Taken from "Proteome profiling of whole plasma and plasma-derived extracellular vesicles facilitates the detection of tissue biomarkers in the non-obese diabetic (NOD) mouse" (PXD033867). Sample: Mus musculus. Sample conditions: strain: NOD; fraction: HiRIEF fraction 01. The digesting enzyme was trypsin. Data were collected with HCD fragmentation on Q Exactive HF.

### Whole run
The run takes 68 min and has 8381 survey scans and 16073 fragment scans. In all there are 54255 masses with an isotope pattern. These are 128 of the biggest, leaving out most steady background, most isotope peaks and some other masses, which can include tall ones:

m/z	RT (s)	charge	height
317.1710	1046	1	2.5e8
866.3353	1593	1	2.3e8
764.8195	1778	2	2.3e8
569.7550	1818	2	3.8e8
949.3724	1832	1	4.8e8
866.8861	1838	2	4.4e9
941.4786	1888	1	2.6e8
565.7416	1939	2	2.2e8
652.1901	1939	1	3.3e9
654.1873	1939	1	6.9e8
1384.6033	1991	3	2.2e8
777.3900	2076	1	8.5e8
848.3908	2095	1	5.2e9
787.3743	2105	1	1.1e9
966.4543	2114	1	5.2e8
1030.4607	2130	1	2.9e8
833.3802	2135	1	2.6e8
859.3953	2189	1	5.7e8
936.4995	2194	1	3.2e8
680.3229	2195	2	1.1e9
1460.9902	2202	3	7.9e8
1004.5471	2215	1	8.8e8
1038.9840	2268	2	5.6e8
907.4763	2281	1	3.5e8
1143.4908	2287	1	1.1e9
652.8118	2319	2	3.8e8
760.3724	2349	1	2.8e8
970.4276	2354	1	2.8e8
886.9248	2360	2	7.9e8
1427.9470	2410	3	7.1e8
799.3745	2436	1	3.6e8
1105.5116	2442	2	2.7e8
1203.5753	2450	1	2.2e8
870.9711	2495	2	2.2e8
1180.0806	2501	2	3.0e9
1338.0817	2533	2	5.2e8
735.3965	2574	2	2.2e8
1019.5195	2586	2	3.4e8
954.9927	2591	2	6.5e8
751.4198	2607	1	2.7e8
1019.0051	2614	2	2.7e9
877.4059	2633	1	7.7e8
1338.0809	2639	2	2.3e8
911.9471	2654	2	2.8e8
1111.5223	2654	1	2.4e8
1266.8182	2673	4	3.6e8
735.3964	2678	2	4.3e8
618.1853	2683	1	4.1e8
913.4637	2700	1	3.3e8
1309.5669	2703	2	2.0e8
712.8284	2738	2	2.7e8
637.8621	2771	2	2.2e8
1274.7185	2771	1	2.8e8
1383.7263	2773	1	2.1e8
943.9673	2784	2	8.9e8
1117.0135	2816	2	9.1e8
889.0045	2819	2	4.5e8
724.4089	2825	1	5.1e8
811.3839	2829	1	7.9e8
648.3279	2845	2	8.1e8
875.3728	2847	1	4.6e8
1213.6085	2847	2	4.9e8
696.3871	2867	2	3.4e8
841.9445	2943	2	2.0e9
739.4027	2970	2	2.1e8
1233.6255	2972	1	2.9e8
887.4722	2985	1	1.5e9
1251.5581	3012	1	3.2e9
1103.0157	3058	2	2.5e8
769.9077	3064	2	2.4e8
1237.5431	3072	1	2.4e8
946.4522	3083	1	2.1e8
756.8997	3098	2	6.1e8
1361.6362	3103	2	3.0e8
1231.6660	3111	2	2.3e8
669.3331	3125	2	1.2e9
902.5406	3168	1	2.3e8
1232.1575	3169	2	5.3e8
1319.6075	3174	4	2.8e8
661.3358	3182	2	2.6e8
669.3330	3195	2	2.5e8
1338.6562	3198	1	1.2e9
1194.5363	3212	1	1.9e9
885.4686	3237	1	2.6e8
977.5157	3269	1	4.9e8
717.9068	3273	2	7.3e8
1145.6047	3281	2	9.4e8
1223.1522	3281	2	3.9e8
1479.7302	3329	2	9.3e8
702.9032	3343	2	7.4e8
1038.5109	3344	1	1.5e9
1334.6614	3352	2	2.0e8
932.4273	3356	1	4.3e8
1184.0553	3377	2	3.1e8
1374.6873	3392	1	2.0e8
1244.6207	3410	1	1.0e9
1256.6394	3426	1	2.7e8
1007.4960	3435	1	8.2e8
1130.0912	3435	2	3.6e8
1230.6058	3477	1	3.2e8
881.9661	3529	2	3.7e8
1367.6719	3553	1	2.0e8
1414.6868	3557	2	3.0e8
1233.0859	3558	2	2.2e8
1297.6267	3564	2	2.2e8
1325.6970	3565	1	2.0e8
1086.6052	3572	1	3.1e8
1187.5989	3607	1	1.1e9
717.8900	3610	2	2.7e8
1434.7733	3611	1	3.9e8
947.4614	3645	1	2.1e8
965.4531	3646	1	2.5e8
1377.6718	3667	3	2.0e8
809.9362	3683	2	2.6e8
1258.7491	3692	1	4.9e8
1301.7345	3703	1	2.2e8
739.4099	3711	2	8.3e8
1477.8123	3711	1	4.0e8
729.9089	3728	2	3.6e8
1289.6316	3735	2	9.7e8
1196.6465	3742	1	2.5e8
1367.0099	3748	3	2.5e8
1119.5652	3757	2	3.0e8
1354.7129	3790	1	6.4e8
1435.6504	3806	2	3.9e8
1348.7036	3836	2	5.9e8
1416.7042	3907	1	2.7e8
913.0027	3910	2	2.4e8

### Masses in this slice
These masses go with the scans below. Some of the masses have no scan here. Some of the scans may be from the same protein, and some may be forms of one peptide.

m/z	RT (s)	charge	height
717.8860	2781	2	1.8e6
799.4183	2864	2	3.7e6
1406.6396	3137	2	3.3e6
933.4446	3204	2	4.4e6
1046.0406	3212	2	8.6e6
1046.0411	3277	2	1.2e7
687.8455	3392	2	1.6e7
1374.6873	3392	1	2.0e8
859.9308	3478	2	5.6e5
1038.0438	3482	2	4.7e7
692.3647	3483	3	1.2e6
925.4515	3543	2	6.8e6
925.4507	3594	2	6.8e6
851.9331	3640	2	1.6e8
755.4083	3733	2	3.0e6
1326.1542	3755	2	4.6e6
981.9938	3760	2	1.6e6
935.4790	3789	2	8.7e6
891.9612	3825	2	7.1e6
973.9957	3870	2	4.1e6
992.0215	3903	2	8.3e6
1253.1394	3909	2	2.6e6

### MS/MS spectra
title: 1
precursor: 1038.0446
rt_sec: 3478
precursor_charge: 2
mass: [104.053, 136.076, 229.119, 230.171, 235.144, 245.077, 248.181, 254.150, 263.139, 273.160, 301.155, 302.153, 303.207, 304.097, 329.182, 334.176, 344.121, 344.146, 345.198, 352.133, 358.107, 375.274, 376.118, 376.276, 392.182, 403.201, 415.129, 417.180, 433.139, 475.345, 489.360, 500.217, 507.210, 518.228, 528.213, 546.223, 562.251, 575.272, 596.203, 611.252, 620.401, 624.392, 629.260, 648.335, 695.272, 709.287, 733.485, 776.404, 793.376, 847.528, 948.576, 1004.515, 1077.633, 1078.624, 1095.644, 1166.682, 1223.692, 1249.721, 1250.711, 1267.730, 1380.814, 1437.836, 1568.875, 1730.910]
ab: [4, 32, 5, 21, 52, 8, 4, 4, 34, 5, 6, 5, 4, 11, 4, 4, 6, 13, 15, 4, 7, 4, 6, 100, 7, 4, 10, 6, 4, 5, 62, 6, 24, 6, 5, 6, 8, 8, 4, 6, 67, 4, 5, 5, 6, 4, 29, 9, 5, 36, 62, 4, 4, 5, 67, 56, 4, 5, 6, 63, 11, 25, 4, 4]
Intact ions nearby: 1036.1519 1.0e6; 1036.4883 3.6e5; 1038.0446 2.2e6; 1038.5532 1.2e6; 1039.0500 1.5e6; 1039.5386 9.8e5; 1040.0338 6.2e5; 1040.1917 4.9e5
Top candidate: YVEDMGLTAFTNLMIK[+229.1629]
Match confidence: near certain
Runners-up: none found
Protein: Murinoglobulin-1 (Mug1, P28665)
Identified fragments:
y1: 376.276
y2: 489.360
y3: 620.401
y4: 733.485
y5: 847.528
y6: 948.576
y7: 1095.644
y8: 1166.682
y9: 1267.730
y10: 1380.814
y11: 1437.836
y12: 1568.875
b2: 263.139
b3: 392.182
b4: 507.210
b6: 695.272
y7-H2O: 1077.633
y7-NH3: 1078.624
y9-H2O: 1249.721
y9-NH3: 1250.711
a2: 235.144
internal VE: 229.119
internal ED: 245.077
internal MGL: 302.153
internal DMG: 304.097
internal TNL: 329.182
internal VED: 344.146
internal EDM-H2O: 358.107
internal EDM: 376.118
internal MGLT: 403.201
internal DMGL: 417.180
internal EDMG: 433.139
imm. M: 104.053
imm. Y: 136.076
intact tag: 230.171

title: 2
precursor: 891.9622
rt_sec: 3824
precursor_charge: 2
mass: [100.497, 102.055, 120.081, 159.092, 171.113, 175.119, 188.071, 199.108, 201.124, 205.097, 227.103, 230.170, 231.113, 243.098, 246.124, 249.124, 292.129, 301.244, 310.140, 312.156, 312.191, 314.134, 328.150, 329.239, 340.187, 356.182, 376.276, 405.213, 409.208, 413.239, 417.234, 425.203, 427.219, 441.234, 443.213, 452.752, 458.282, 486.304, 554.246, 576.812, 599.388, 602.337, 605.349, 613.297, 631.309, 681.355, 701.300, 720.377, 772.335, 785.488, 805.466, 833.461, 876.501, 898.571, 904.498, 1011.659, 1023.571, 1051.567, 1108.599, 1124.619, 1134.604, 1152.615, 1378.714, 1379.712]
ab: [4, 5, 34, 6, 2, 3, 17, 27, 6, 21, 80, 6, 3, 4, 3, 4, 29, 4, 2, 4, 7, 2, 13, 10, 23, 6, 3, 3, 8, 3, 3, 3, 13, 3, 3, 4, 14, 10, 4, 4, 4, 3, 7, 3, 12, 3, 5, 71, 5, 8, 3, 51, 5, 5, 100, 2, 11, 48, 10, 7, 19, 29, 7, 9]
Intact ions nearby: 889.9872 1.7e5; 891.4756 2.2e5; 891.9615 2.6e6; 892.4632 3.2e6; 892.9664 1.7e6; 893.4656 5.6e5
Top candidate: [+229.1629]-VEFDLAFTPEISW
Match confidence: near certain
Runners-up: none found
Protein: Murinoglobulin-1 (Mug1, P28665)
Identified fragments:
y1: 205.097
y2: 292.129
y3: 405.213
y5: 631.309
b1: 329.239
b2: 458.282
b3: 605.349
b4: 720.377
b5: 833.461
b6: 904.498
b7: 1051.567
b8: 1152.615
b10: 1378.714
y5-H2O: 613.297
b8-H2O: 1134.604
a1: 301.244
a5: 805.466
a6: 876.501
a7: 1023.571
a8: 1124.619
internal TP-CO: 171.113
internal TP: 199.108
internal IS: 201.124
internal PE: 227.103
internal FT-H2O: 231.113
internal FT: 249.124
internal TPE-H2O: 310.140
internal TPE: 328.150
internal PEI: 340.187
internal PEIS: 427.219
internal TPEI: 441.234
imm. E: 102.055
imm. F: 120.081
imm. W: 159.092
intact tag: 230.170
b10 13C: 1379.712

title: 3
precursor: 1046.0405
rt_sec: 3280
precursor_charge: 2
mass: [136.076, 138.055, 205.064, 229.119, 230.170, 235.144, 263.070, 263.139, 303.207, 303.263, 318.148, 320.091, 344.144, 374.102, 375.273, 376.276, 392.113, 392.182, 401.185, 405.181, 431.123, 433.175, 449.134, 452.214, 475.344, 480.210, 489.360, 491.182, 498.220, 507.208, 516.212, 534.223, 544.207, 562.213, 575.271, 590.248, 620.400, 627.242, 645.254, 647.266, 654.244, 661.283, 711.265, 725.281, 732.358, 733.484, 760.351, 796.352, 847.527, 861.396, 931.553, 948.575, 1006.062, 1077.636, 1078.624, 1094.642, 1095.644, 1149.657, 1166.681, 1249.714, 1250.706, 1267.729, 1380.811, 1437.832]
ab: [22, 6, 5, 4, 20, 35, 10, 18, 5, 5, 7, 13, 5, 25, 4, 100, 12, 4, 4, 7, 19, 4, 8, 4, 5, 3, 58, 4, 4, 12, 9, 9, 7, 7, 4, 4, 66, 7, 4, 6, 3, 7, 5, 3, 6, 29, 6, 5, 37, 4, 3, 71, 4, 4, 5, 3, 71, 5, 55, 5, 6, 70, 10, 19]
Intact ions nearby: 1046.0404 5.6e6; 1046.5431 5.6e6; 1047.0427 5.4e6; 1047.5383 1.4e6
Against scan 1, this peptide measures about 15.99 Da heavier. Recurring here: that scan's y4, y5, y6, y7, y8, y9, y10 and y11. Moved by the same mass: that scan's b6 to 711.265.
Top candidate: YVEDM[+15.9949]GLTAFTNLMIK[+229.1629]
Match confidence: near certain
Runners-up: none found
Protein: Murinoglobulin-1 (Mug1, P28665)
Identified fragments:
y1: 376.276
y2: 489.360
y3: 620.400
y4: 733.484
y5: 847.527
y6: 948.575
y7: 1095.644
y8: 1166.681
y9: 1267.729
y10: 1380.811
y11: 1437.832
b2: 263.139
b3: 392.182
b4: 507.208
b5: 654.244
b6: 711.265
y6-NH3: 931.553
y7-H2O: 1077.636
y7-NH3: 1078.624
y8-NH3: 1149.657
y9-H2O: 1249.714
y9-NH3: 1250.706
b5-CH4SO: 590.248
b6-CH4SO: 647.266
b7-CH4SO: 760.351
b8-CH4SO: 861.396
a2: 235.144
internal M[+15.9949]G: 205.064
internal VE: 229.119
internal DM[+15.9949]: 263.070
internal M[+15.9949]GL: 318.148
internal DM[+15.9949]G: 320.091
internal VED: 344.144
internal EDM[+15.9949]-H2O: 374.102
internal EDM[+15.9949]: 392.113
internal DM[+15.9949]GL: 433.175
internal EDM[+15.9949]G: 449.134
internal VEDM[+15.9949]: 491.182
imm. Y: 136.076
intact tag: 230.170

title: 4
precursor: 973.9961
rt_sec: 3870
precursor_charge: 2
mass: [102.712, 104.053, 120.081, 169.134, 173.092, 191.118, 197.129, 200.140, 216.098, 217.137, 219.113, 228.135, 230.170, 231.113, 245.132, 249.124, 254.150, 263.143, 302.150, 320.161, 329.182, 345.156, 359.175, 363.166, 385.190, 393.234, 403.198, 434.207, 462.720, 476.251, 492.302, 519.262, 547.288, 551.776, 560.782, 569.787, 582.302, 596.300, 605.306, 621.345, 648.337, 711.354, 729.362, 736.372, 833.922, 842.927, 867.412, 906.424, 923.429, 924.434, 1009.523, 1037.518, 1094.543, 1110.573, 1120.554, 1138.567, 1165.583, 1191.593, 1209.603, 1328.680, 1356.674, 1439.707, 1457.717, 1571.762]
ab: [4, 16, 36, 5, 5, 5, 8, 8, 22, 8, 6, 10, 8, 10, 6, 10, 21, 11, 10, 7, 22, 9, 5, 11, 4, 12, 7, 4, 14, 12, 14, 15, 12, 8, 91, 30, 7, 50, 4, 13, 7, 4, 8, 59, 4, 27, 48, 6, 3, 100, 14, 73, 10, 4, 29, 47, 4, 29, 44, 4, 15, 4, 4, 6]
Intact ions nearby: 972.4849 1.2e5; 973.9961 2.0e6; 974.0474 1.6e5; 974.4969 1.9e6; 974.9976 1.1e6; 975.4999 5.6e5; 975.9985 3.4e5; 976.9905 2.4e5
Top candidate: [+229.1629]-YVEDMGLTAFTNLMI
Match confidence: near certain
Runners-up: none found
Protein: Murinoglobulin-1 (Mug1, P28665)
Identified fragments:
y2: 263.143
b1: 393.234
b2: 492.302
b3: 621.345
b4: 736.372
b5: 867.412
b6: 924.434
b7: 1037.518
b8: 1138.567
b9: 1209.603
b10: 1356.674
b11: 1457.717
b12: 1571.762
y2-H2O: 245.132
b6-H2O: 906.424
b8-H2O: 1120.554
b9-H2O: 1191.593
b11-H2O: 1439.707
a7: 1009.523
a8: 1110.573
a10: 1328.680
internal TA: 173.092
internal AF-CO: 191.118
internal NL-CO: 200.140
internal TN: 216.098
internal AF: 219.113
internal NL: 228.135
internal FT-H2O: 231.113
internal FT: 249.124
internal TAF-H2O: 302.150
internal TAF: 320.161
internal TNL: 329.182
internal FTN-H2O: 345.156
internal NLM: 359.175
internal FTN: 363.166
internal MGLT: 403.198
internal AFTN: 434.207
internal FTNL: 476.251
imm. M: 104.053
imm. F: 120.081
intact tag: 230.170

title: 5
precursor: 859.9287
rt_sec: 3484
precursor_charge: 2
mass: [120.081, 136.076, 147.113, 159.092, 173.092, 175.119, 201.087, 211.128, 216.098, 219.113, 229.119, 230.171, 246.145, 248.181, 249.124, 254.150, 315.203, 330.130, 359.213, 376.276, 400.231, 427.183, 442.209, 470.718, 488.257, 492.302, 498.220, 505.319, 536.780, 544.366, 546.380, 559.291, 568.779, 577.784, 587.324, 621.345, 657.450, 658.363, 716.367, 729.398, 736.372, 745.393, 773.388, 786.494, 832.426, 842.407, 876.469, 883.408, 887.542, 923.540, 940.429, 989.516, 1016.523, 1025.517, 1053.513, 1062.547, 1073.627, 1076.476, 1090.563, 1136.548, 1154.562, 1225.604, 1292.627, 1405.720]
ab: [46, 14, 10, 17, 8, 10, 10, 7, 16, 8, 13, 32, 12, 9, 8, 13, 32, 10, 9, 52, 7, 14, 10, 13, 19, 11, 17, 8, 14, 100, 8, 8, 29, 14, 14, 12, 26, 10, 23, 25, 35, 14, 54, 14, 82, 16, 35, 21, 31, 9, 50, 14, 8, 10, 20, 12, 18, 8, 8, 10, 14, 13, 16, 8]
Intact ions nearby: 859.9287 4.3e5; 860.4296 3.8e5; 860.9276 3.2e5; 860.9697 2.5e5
Compared with scan 4, the neutral mass is about 228.13 Da lighter. Recurring here: scan 4's b2, b3 and b4.
Top candidate: [+229.1629]-YVEDM[+15.9949]GLTAFTNL
Match confidence: near certain
Runners-up: none found
Protein: Murinoglobulin-1 (Mug1, P28665)
Identified fragments:
y2: 246.145
b2: 492.302
b3: 621.345
b4: 736.372
b5: 883.408
b6: 940.429
b7: 1053.513
b8: 1154.562
b9: 1225.604
y2-NH3: 229.119
b7-CH4SO: 989.516
b8-CH4SO: 1090.563
b8-H2O: 1136.548
a7: 1025.517
imm. F: 120.081
imm. Y: 136.076
intact tag: 230.171

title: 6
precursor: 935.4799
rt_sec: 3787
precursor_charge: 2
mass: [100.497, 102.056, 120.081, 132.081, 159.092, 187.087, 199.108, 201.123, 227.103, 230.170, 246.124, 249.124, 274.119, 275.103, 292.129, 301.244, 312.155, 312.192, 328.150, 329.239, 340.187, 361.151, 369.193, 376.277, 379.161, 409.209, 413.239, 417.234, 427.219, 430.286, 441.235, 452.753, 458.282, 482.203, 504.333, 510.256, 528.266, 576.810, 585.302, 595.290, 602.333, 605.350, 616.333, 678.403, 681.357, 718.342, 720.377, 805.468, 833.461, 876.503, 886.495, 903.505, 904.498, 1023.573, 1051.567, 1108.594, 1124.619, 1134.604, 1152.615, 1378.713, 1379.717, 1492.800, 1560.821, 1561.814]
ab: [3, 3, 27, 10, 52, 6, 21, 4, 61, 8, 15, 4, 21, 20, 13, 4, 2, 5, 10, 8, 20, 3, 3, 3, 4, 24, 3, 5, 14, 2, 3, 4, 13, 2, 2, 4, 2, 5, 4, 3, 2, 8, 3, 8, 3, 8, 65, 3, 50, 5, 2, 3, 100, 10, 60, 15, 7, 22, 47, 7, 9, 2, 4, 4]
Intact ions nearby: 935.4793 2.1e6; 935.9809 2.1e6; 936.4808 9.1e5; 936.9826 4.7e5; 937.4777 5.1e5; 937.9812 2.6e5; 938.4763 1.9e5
Relative to scan 2, the neutral mass is about 87.04 Da heavier. Shared peaks include scan 2's b2, b3, b4, b5, b6, b7, b8 and b10. Shifted by that mass: that scan's y1 to 292.129 (y2 here), y2 to 379.161 (y3 here), y5 to 718.342 (y6 here).
Top candidate: [+229.1629]-VEFDLAFTPEISWS
Match confidence: near certain
Runners-up: none found
Protein: Murinoglobulin-1 (Mug1, P28665)
Identified fragments:
y2: 292.129
y3: 379.161
y6: 718.342
b1: 329.239
b2: 458.282
b3: 605.350
b4: 720.377
b5: 833.461
b6: 904.498
b7: 1051.567
b8: 1152.615
b10: 1378.713
y2-H2O: 274.119
y3-H2O: 361.151
b6-H2O: 886.495
b8-H2O: 1134.604
b12-H2O: 1560.821
a1: 301.244
a2: 430.286
a5: 805.468
a6: 876.503
a7: 1023.573
a8: 1124.619
internal TP: 199.108
internal IS: 201.123
internal PE: 227.103
internal FT: 249.124
internal TPE: 328.150
internal PEI: 340.187
internal PEIS: 427.219
internal TPEI: 441.235
imm. E: 102.056
imm. F: 120.081
imm. W: 159.092
intact tag: 230.170
b10 13C: 1379.717
b12-H2O 13C: 1561.814

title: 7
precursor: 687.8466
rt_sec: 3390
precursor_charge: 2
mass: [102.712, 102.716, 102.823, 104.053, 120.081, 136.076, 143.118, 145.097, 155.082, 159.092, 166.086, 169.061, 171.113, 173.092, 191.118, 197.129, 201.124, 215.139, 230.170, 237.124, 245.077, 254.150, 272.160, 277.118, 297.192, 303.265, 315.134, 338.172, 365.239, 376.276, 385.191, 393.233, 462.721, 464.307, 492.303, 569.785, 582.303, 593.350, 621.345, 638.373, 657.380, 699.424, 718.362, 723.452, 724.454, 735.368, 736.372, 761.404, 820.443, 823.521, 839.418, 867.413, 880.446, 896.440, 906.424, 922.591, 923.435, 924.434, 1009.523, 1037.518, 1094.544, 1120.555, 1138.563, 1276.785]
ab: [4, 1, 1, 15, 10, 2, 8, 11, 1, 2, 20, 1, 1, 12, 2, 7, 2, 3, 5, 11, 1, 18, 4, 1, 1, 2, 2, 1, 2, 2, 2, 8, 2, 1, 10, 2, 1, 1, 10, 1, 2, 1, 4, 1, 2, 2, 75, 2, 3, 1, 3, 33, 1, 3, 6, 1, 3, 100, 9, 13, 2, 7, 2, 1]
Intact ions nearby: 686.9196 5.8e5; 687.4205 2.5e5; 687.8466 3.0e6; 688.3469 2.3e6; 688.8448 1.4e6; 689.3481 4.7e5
Against scan 4, this peptide measures about 572.30 Da lighter. Shared peaks include that scan's b1, b2, b3, b4, b5, b6, b7 and b8.
Top candidate: [+229.1629]-YVEDMGLTAF
Match confidence: near certain
Runners-up: none found
Protein: Murinoglobulin-1 (Mug1, P28665)
Identified fragments:
y1: 166.086
y2: 237.124
y3: 338.172
b1: 393.233
b2: 492.303
b3: 621.345
b4: 736.372
b5: 867.413
b6: 924.434
b7: 1037.518
b8: 1138.563
b4-H2O: 718.362
b6-H2O: 906.424
b8-H2O: 1120.555
a1: 365.239
a2: 464.307
a3: 593.350
a5: 839.418
a6: 896.440
a7: 1009.523
internal GL-CO: 143.118
internal TA-CO: 145.097
internal TA-H2O: 155.082
internal GL: 171.113
internal TA: 173.092
internal LT-H2O: 197.129
internal LT: 215.139
internal ED: 245.077
internal GLT-H2O: 254.150
internal GLT: 272.160
imm. M: 104.053
imm. F: 120.081
imm. Y: 136.076
intact tag: 230.170

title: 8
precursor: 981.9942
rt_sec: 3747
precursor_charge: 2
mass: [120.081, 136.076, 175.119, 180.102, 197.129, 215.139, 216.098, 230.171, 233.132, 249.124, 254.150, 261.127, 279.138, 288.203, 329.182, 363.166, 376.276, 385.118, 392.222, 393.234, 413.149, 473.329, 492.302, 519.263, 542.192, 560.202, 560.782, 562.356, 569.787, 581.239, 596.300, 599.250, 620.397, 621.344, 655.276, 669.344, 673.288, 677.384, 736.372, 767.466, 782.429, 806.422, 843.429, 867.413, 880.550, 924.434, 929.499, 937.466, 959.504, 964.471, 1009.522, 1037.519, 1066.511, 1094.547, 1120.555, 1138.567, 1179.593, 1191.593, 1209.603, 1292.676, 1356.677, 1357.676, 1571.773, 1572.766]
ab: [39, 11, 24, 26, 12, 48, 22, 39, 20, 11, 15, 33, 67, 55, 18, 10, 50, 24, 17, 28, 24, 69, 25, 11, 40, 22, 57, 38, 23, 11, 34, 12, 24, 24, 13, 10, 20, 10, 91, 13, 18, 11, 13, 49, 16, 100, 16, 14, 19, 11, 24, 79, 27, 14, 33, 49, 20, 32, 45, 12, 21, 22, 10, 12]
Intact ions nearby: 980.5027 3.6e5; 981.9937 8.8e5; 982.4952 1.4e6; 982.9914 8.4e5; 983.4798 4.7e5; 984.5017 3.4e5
Against scan 4, this peptide measures about 16.00 Da heavier. The peaks in common include scan 4's b4, b5, b6, b7, b8, b9, b10 and b12. Moved by the same mass: that scan's y2 to 279.138.
Top candidate: [+229.1629]-YVEDMGLTAFTNLM[+15.9949]I
Match confidence: near certain
Runners-up: none found
Protein: Murinoglobulin-1 (Mug1, P28665)
Identified fragments:
y2: 279.138
y3: 392.222
b1: 393.234
b2: 492.302
b3: 621.344
b4: 736.372
b5: 867.413
b6: 924.434
b7: 1037.519
b8: 1138.567
b9: 1209.603
b10: 1356.677
b12: 1571.773
y2-CH4SO: 215.139
y2-H2O: 261.127
b8-H2O: 1120.555
b9-H2O: 1191.593
a7: 1009.522
internal TNL: 329.182
internal FTN: 363.166
imm. F: 120.081
imm. Y: 136.076
intact tag: 230.171
b10 13C: 1357.676
b12 13C: 1572.766

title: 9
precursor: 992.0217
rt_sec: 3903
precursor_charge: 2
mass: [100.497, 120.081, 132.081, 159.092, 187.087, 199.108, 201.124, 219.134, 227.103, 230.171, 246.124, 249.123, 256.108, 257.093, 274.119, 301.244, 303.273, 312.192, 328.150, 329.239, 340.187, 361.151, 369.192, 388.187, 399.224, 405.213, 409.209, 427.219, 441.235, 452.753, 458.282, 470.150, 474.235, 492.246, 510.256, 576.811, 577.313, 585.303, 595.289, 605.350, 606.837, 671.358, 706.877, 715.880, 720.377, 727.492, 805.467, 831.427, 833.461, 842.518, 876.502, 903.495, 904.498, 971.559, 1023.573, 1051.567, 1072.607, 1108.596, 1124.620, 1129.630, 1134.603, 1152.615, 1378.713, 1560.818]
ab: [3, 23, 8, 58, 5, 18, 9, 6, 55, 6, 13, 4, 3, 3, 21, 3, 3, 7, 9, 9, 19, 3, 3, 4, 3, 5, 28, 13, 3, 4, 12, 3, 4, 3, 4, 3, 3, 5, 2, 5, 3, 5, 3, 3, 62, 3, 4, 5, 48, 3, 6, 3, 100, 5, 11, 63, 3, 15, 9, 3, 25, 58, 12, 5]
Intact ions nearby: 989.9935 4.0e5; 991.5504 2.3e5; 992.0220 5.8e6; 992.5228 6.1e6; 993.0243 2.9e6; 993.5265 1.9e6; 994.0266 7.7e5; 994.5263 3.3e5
Relative to scan 6, the neutral mass is about 113.08 Da heavier. Shared peaks include scan 6's b2, b3, b4, b5, b6, b7, b8 and b10. Moved by the same mass: scan 6's y2 to 405.213 (y3 here), y3 to 492.246 (y4 here), y6 to 831.427 (y7 here).
Top candidate: [+229.1629]-VEFDLAFTPEISWSL
Match confidence: near certain
Runners-up: none found
Protein: Murinoglobulin-1 (Mug1, P28665)
Identified fragments:
y2: 219.134
y3: 405.213
y4: 492.246
y7: 831.427
b1: 329.239
b2: 458.282
b3: 605.350
b4: 720.377
b5: 833.461
b6: 904.498
b7: 1051.567
b8: 1152.615
b10: 1378.713
y2-H2O: 201.124
y4-H2O: 474.235
b8-H2O: 1134.603
b12-H2O: 1560.818
a1: 301.244
a5: 805.467
a6: 876.502
a7: 1023.573
a8: 1124.620
internal TP: 199.108
internal PE: 227.103
internal SW-CO: 246.124
internal FT: 249.123
internal SW-H2O: 256.108
internal SW: 274.119
internal TPE: 328.150
internal PEI: 340.187
internal SWS: 361.151
internal PEIS: 427.219
internal TPEI: 441.235
imm. F: 120.081
imm. W: 159.092
intact tag: 230.171

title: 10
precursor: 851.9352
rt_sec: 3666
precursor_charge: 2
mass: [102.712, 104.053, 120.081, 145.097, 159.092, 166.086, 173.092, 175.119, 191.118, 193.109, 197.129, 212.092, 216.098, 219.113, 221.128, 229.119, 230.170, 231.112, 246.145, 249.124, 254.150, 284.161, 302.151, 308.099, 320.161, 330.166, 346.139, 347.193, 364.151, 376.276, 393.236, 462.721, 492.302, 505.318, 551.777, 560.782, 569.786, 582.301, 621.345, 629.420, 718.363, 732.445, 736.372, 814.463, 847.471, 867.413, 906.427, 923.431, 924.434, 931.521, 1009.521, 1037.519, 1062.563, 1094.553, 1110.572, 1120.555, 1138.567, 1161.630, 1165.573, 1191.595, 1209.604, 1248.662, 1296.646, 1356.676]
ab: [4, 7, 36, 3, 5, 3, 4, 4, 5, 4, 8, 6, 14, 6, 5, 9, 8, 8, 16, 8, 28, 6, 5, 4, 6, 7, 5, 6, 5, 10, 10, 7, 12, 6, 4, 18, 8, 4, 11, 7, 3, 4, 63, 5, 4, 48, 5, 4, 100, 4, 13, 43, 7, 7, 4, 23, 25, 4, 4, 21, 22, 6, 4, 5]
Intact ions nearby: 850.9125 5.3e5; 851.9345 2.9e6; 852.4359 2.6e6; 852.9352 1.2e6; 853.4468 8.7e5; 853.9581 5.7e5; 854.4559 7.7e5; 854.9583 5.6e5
Relative to scan 5, this peptide measures about 15.99 Da lighter. Recurring here: scan 5's b2, b3, b4 and y2. Shifted by that mass: scan 5's b5 to 867.413, b6 to 924.434, b7 to 1037.519, b8 to 1138.567, b9 to 1209.604.
Top candidate: [+229.1629]-YVEDMGLTAFTNL
Match confidence: near certain
Runners-up: none found
Protein: Murinoglobulin-1 (Mug1, P28665)
Identified fragments:
y2: 246.145
y3: 347.193
b1: 393.236
b2: 492.302
b3: 621.345
b4: 736.372
b5: 867.413
b6: 924.434
b7: 1037.519
b8: 1138.567
b9: 1209.604
b10: 1356.676
y2-NH3: 229.119
y3-NH3: 330.166
b4-H2O: 718.363
b6-H2O: 906.427
b8-H2O: 1120.555
b9-H2O: 1191.595
a7: 1009.521
a8: 1110.572
internal TA-CO: 145.097
internal TA: 173.092
internal AF-CO: 191.118
internal TN: 216.098
internal AF: 219.113
internal FT-CO: 221.128
internal FT-H2O: 231.112
internal FT: 249.124
internal TAF-H2O: 302.151
internal TAF: 320.161
imm. M: 104.053
imm. F: 120.081
intact tag: 230.170

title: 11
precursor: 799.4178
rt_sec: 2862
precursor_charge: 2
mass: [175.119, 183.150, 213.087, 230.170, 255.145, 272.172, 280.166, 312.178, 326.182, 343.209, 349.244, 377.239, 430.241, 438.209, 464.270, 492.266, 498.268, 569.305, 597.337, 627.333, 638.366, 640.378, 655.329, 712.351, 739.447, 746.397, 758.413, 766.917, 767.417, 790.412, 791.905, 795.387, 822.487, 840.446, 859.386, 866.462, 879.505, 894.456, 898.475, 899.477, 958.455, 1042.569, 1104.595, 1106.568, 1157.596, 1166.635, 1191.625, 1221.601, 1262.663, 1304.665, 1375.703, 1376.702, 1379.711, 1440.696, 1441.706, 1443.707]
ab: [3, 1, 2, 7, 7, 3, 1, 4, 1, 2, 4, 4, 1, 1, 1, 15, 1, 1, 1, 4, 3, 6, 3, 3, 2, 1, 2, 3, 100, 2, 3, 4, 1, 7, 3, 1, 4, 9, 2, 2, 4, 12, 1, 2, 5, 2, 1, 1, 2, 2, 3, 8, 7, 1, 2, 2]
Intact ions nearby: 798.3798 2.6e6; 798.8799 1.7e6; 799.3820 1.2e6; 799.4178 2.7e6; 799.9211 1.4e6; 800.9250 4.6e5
Top candidate: [+229.1629]-FDYGM[+15.9949]VPISAPR
Match confidence: near certain
Runners-up: none found
Protein: Murinoglobulin-1 (Mug1, P28665)
Identified fragments:
y1: 175.119
y2: 272.172
y3: 343.209
y4: 430.241
y6: 640.378
y7: 739.447
y10: 1106.568
y11: 1221.601
b1: 377.239
b2: 492.266
b3: 655.329
b4: 712.351
b5: 859.386
b6: 958.455
y2-NH3: 255.145
y3-NH3: 326.182
y6-NH3++: 312.178
y8-CH4SO: 822.487
y9-CH4SO: 879.505
y10-CH4SO: 1042.569
y11-CH4SO: 1157.596
b5-CH4SO: 795.387
b6-CH4SO: 894.456
b8-CH4SO: 1104.595
b9-CH4SO: 1191.625
b10-CH4SO: 1262.663
a1: 349.244
a2: 464.270
a3: 627.333
precursor-CH4SO++: 767.417
precursor-H2O++: 790.412
intact tag: 230.170

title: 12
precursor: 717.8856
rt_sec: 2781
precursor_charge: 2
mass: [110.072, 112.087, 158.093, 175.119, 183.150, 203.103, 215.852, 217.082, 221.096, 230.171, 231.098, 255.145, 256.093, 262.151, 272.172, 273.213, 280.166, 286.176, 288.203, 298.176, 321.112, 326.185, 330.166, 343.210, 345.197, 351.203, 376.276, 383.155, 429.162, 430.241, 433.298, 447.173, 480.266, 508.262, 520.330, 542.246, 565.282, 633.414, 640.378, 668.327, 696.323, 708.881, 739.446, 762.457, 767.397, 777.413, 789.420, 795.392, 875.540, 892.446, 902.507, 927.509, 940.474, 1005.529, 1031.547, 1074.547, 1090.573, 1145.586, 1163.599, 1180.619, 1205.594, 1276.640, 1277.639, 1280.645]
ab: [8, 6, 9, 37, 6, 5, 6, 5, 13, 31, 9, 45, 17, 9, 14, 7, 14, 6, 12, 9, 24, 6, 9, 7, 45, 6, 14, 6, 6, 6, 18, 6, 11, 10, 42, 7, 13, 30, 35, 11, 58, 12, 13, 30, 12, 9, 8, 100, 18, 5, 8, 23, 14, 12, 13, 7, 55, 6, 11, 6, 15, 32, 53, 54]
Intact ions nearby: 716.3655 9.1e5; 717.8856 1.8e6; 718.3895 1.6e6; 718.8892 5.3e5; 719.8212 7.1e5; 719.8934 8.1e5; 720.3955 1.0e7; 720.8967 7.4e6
Relative to scan 11, the neutral mass is about 163.06 Da lighter. Recurring here: scan 11's y1, y2, y3, y4, y6 and y7. Moved by the same mass: scan 11's b5 to 696.323 (b4 here), b6 to 795.392 (b5 here).
Top candidate: [+229.1629]-DYGMVPISAPR
Match confidence: near certain
Runners-up: none found
Protein: Murinoglobulin-1 (Mug1, P28665)
Identified fragments:
y1: 175.119
y2: 272.172
y3: 343.210
y4: 430.241
y6: 640.378
y7: 739.446
y9: 927.509
y10: 1090.573
b1: 345.197
b2: 508.262
b3: 565.282
b4: 696.323
b5: 795.392
b6: 892.446
b7: 1005.529
b9: 1163.599
y1-NH3: 158.093
y2-NH3: 255.145
y3-NH3: 326.185
b8-H2O: 1074.547
b9-H2O: 1145.586
a2: 480.266
a4: 668.327
a5: 767.397
precursor-H2O++: 708.881
internal PIS-H2O: 280.166
internal PIS: 298.176
imm. R-NH3: 112.087
intact tag: 230.171

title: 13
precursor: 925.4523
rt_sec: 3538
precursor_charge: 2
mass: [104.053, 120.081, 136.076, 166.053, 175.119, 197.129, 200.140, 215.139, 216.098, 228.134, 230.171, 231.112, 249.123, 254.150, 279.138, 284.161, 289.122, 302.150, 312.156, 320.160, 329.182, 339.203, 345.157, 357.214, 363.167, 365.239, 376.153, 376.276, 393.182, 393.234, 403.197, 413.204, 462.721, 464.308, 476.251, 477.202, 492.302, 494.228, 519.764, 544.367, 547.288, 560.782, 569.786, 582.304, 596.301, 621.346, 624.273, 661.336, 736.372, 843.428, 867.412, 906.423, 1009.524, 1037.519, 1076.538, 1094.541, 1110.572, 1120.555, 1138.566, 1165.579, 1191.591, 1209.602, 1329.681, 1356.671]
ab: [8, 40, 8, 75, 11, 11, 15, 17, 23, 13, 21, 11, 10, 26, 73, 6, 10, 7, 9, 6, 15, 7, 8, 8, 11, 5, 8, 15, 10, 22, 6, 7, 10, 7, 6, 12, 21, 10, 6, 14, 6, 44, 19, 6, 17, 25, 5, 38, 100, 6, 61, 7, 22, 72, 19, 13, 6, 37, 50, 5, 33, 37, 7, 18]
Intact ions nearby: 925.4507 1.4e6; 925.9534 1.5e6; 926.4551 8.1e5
Against scan 8, this peptide measures about 113.08 Da lighter. Shared peaks include that scan's b2, b3, b4, b5, b7, b8, b9 and b10. Moved by the same mass: that scan's y2 to 166.053 (y1 here), y3 to 279.138 (y2 here).
Top candidate: [+229.1629]-YVEDMGLTAFTNLM[+15.9949]
Match confidence: near certain
Runners-up: none found
Protein: Murinoglobulin-1 (Mug1, P28665)
Identified fragments:
y1: 166.053
y2: 279.138
y3: 393.182
y4: 494.228
b1: 393.234
b2: 492.302
b3: 621.346
b4: 736.372
b5: 867.412
b7: 1037.519
b8: 1138.566
b9: 1209.602
b10: 1356.671
y2-CH4SO: 215.139
y3-CH4SO: 329.182
y3-NH3: 376.153
y4-NH3: 477.202
y5-NH3: 624.273
b6-H2O: 906.423
b8-H2O: 1120.555
b9-H2O: 1191.591
a1: 365.239
a2: 464.308
a7: 1009.524
a8: 1110.572
internal NL-CO: 200.140
internal TN: 216.098
internal NL: 228.134
internal FT-H2O: 231.112
internal FT: 249.123
internal TAF-H2O: 302.150
internal TAF: 320.160
internal FTN-H2O: 345.157
internal FTN: 363.167
internal FTNL: 476.251
imm. M: 104.053
imm. F: 120.081
imm. Y: 136.076
intact tag: 230.171

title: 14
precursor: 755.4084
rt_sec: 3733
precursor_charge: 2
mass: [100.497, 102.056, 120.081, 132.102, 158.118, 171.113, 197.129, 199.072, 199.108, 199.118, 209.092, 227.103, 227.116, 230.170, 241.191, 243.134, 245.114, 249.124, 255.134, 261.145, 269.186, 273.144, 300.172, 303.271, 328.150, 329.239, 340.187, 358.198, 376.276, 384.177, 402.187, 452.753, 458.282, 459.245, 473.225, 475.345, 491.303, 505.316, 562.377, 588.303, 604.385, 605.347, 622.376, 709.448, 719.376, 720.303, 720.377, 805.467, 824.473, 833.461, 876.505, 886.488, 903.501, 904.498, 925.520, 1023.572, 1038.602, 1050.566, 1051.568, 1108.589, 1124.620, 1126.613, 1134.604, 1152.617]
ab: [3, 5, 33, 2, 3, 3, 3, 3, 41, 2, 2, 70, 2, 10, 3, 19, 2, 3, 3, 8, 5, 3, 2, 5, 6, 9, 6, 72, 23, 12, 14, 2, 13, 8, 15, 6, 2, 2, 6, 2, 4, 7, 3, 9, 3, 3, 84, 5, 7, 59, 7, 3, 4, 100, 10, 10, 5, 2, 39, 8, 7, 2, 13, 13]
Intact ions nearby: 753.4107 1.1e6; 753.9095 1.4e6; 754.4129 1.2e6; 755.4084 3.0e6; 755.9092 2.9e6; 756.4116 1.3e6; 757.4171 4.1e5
Compared with scan 2, the neutral mass is about 273.11 Da lighter. Shared peaks include scan 2's b1, b2, b3, b4, b5, b6, b7 and b8. Shifted by that mass: scan 2's y3 to 132.102 (y1 here), y5 to 358.198 (y3 here).
Top candidate: [+229.1629]-VEFDLAFTPEI
Match confidence: near certain
Runners-up: none found
Protein: Murinoglobulin-1 (Mug1, P28665)
Identified fragments:
y1: 132.102
y2: 261.145
y3: 358.198
y4: 459.245
b1: 329.239
b2: 458.282
b3: 605.347
b4: 720.377
b5: 833.461
b6: 904.498
b7: 1051.568
b8: 1152.617
y2-H2O: 243.134
y3-H2O: 340.187
y5-H2O: 588.303
b6-H2O: 886.488
b8-H2O: 1134.604
a5: 805.467
a6: 876.505
a7: 1023.572
a8: 1124.620
internal TP-CO: 171.113
internal TP: 199.108
internal PE-H2O: 209.092
internal PE: 227.103
internal FT: 249.124
internal TPE: 328.150
imm. E: 102.056
imm. F: 120.081
intact tag: 230.170

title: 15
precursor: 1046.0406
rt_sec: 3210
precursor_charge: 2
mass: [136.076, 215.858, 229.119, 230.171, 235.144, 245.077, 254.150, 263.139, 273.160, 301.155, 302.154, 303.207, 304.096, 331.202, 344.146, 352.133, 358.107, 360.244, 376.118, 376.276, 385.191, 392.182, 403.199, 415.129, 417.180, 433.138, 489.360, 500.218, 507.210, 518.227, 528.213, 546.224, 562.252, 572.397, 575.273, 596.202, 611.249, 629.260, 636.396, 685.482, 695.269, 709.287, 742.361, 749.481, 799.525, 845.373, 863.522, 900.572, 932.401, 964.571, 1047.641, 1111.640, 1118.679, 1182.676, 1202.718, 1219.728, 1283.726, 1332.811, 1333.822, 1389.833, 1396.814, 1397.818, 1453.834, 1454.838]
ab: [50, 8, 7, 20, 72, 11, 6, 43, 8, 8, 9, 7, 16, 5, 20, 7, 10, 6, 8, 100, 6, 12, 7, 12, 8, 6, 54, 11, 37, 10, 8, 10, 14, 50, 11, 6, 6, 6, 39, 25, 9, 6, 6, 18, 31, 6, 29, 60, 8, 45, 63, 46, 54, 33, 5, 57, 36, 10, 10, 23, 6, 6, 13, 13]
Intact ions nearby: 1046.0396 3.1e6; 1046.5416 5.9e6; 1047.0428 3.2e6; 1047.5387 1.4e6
Same precursor as scan 3. A modification may sit on another residue here, which would move the fragments between the two sites. The peaks in common include scan 3's b2, b3, b4, y1 and y2.
Top candidate: YVEDMGLTAFTNLM[+15.9949]IK[+229.1629]
Match confidence: near certain
Runners-up: none found
Protein: Murinoglobulin-1 (Mug1, P28665)
Identified fragments:
y1: 376.276
y2: 489.360
y3: 636.396
y4: 749.481
y5: 863.522
y6: 964.571
y7: 1111.640
y8: 1182.676
y9: 1283.726
y10: 1396.814
y11: 1453.834
b2: 263.139
b3: 392.182
b4: 507.210
b6: 695.269
y3-CH4SO: 572.397
y4-CH4SO: 685.482
y5-CH4SO: 799.525
y6-CH4SO: 900.572
y7-CH4SO: 1047.641
y8-CH4SO: 1118.679
y9-CH4SO: 1219.728
y10-CH4SO: 1332.811
y11-CH4SO: 1389.833
a2: 235.144
internal VE: 229.119
internal ED: 245.077
internal MGL: 302.154
internal DMG: 304.096
internal VED: 344.146
internal EDM-H2O: 358.107
internal EDM: 376.118
internal MGLT: 403.199
internal DMGL: 417.180
internal EDMG: 433.138
imm. Y: 136.076
intact tag: 230.171
y10-CH4SO 13C: 1333.822
y10 13C: 1397.818
y11 13C: 1454.838

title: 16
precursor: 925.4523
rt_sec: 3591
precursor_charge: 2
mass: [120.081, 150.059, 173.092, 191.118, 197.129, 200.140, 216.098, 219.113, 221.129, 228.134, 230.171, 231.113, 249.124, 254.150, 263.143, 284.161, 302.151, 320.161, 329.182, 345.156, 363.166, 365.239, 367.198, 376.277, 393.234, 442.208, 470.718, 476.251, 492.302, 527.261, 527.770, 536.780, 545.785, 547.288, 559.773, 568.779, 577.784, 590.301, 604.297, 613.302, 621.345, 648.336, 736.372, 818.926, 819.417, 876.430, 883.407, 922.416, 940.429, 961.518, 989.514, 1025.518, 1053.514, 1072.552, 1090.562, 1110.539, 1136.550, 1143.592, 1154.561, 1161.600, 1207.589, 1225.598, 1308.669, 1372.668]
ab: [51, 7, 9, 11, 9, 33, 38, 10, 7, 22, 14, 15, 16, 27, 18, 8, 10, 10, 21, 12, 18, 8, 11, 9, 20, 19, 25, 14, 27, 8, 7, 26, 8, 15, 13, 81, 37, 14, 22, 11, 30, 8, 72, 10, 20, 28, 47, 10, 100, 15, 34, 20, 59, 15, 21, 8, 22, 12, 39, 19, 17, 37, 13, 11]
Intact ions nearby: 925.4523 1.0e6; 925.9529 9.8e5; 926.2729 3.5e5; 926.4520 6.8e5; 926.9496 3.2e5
Same precursor as scan 13. A modification may sit on another residue here, which would move the fragments between the two sites. Recurring here: scan 13's b1, b2, b3 and b4.
Top candidate: [+229.1629]-YVEDM[+15.9949]GLTAFTNLM
Match confidence: near certain
Runners-up: none found
Protein: Murinoglobulin-1 (Mug1, P28665)
Identified fragments:
y1: 150.059
y2: 263.143
b1: 393.234
b2: 492.302
b3: 621.345
b4: 736.372
b5: 883.407
b6: 940.429
b7: 1053.514
b8: 1154.561
b9: 1225.598
b10: 1372.668
b6-CH4SO: 876.430
b6-H2O: 922.416
b7-CH4SO: 989.514
b8-CH4SO: 1090.562
b8-H2O: 1136.550
b9-CH4SO: 1161.600
b9-H2O: 1207.589
b10-CH4SO: 1308.669
a1: 365.239
a7: 1025.518
internal TA: 173.092
internal AF-CO: 191.118
internal NL-CO: 200.140
internal TN: 216.098
internal AF: 219.113
internal FT-CO: 221.129
internal NL: 228.134
internal FT-H2O: 231.113
internal FT: 249.124
internal TAF-H2O: 302.151
internal TAF: 320.161
internal TNL: 329.182
internal FTN-H2O: 345.156
internal FTN: 363.166
internal FTNL: 476.251
imm. F: 120.081
intact tag: 230.171

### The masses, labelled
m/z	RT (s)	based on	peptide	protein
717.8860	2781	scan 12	[+229.1629]-DYGMVPISAPR	Mug1
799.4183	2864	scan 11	[+229.1629]-FDYGM[+15.9949]VPISAPR	Mug1
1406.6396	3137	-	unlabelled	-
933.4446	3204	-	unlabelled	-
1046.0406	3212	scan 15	YVEDMGLTAFTNLM[+15.9949]IK[+229.1629]	Mug1
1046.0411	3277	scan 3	YVEDM[+15.9949]GLTAFTNLMIK[+229.1629]	Mug1
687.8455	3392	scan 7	[+229.1629]-YVEDMGLTAF	Mug1
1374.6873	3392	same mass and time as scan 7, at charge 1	[+229.1629]-YVEDMGLTAF	Mug1
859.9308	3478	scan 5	[+229.1629]-YVEDM[+15.9949]GLTAFTNL	Mug1
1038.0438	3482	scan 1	YVEDMGLTAFTNLMIK[+229.1629]	Mug1
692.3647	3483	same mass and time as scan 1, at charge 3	YVEDMGLTAFTNLMIK[+229.1629]	Mug1
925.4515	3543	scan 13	[+229.1629]-YVEDMGLTAFTNLM[+15.9949]	Mug1
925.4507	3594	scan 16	[+229.1629]-YVEDM[+15.9949]GLTAFTNLM	Mug1
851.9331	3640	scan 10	[+229.1629]-YVEDMGLTAFTNL	Mug1
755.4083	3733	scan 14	[+229.1629]-VEFDLAFTPEI	Mug1
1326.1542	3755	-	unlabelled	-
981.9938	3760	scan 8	[+229.1629]-YVEDMGLTAFTNLM[+15.9949]I	Mug1
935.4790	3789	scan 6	[+229.1629]-VEFDLAFTPEISWS	Mug1
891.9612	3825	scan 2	[+229.1629]-VEFDLAFTPEISW	Mug1
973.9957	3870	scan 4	[+229.1629]-YVEDMGLTAFTNLMI	Mug1
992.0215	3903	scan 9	[+229.1629]-VEFDLAFTPEISWSL	Mug1
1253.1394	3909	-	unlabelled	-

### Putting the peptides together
- Scans 1, 2, 3, 4, 5, 6, 7, 8, 9, 10, 11, 12, 13, 14, 15 and 16: 11 peptides of Murinoglobulin-1 (Mug1, P28665). These scans cover residues 660-675 and 681-707 of its 1476 residues.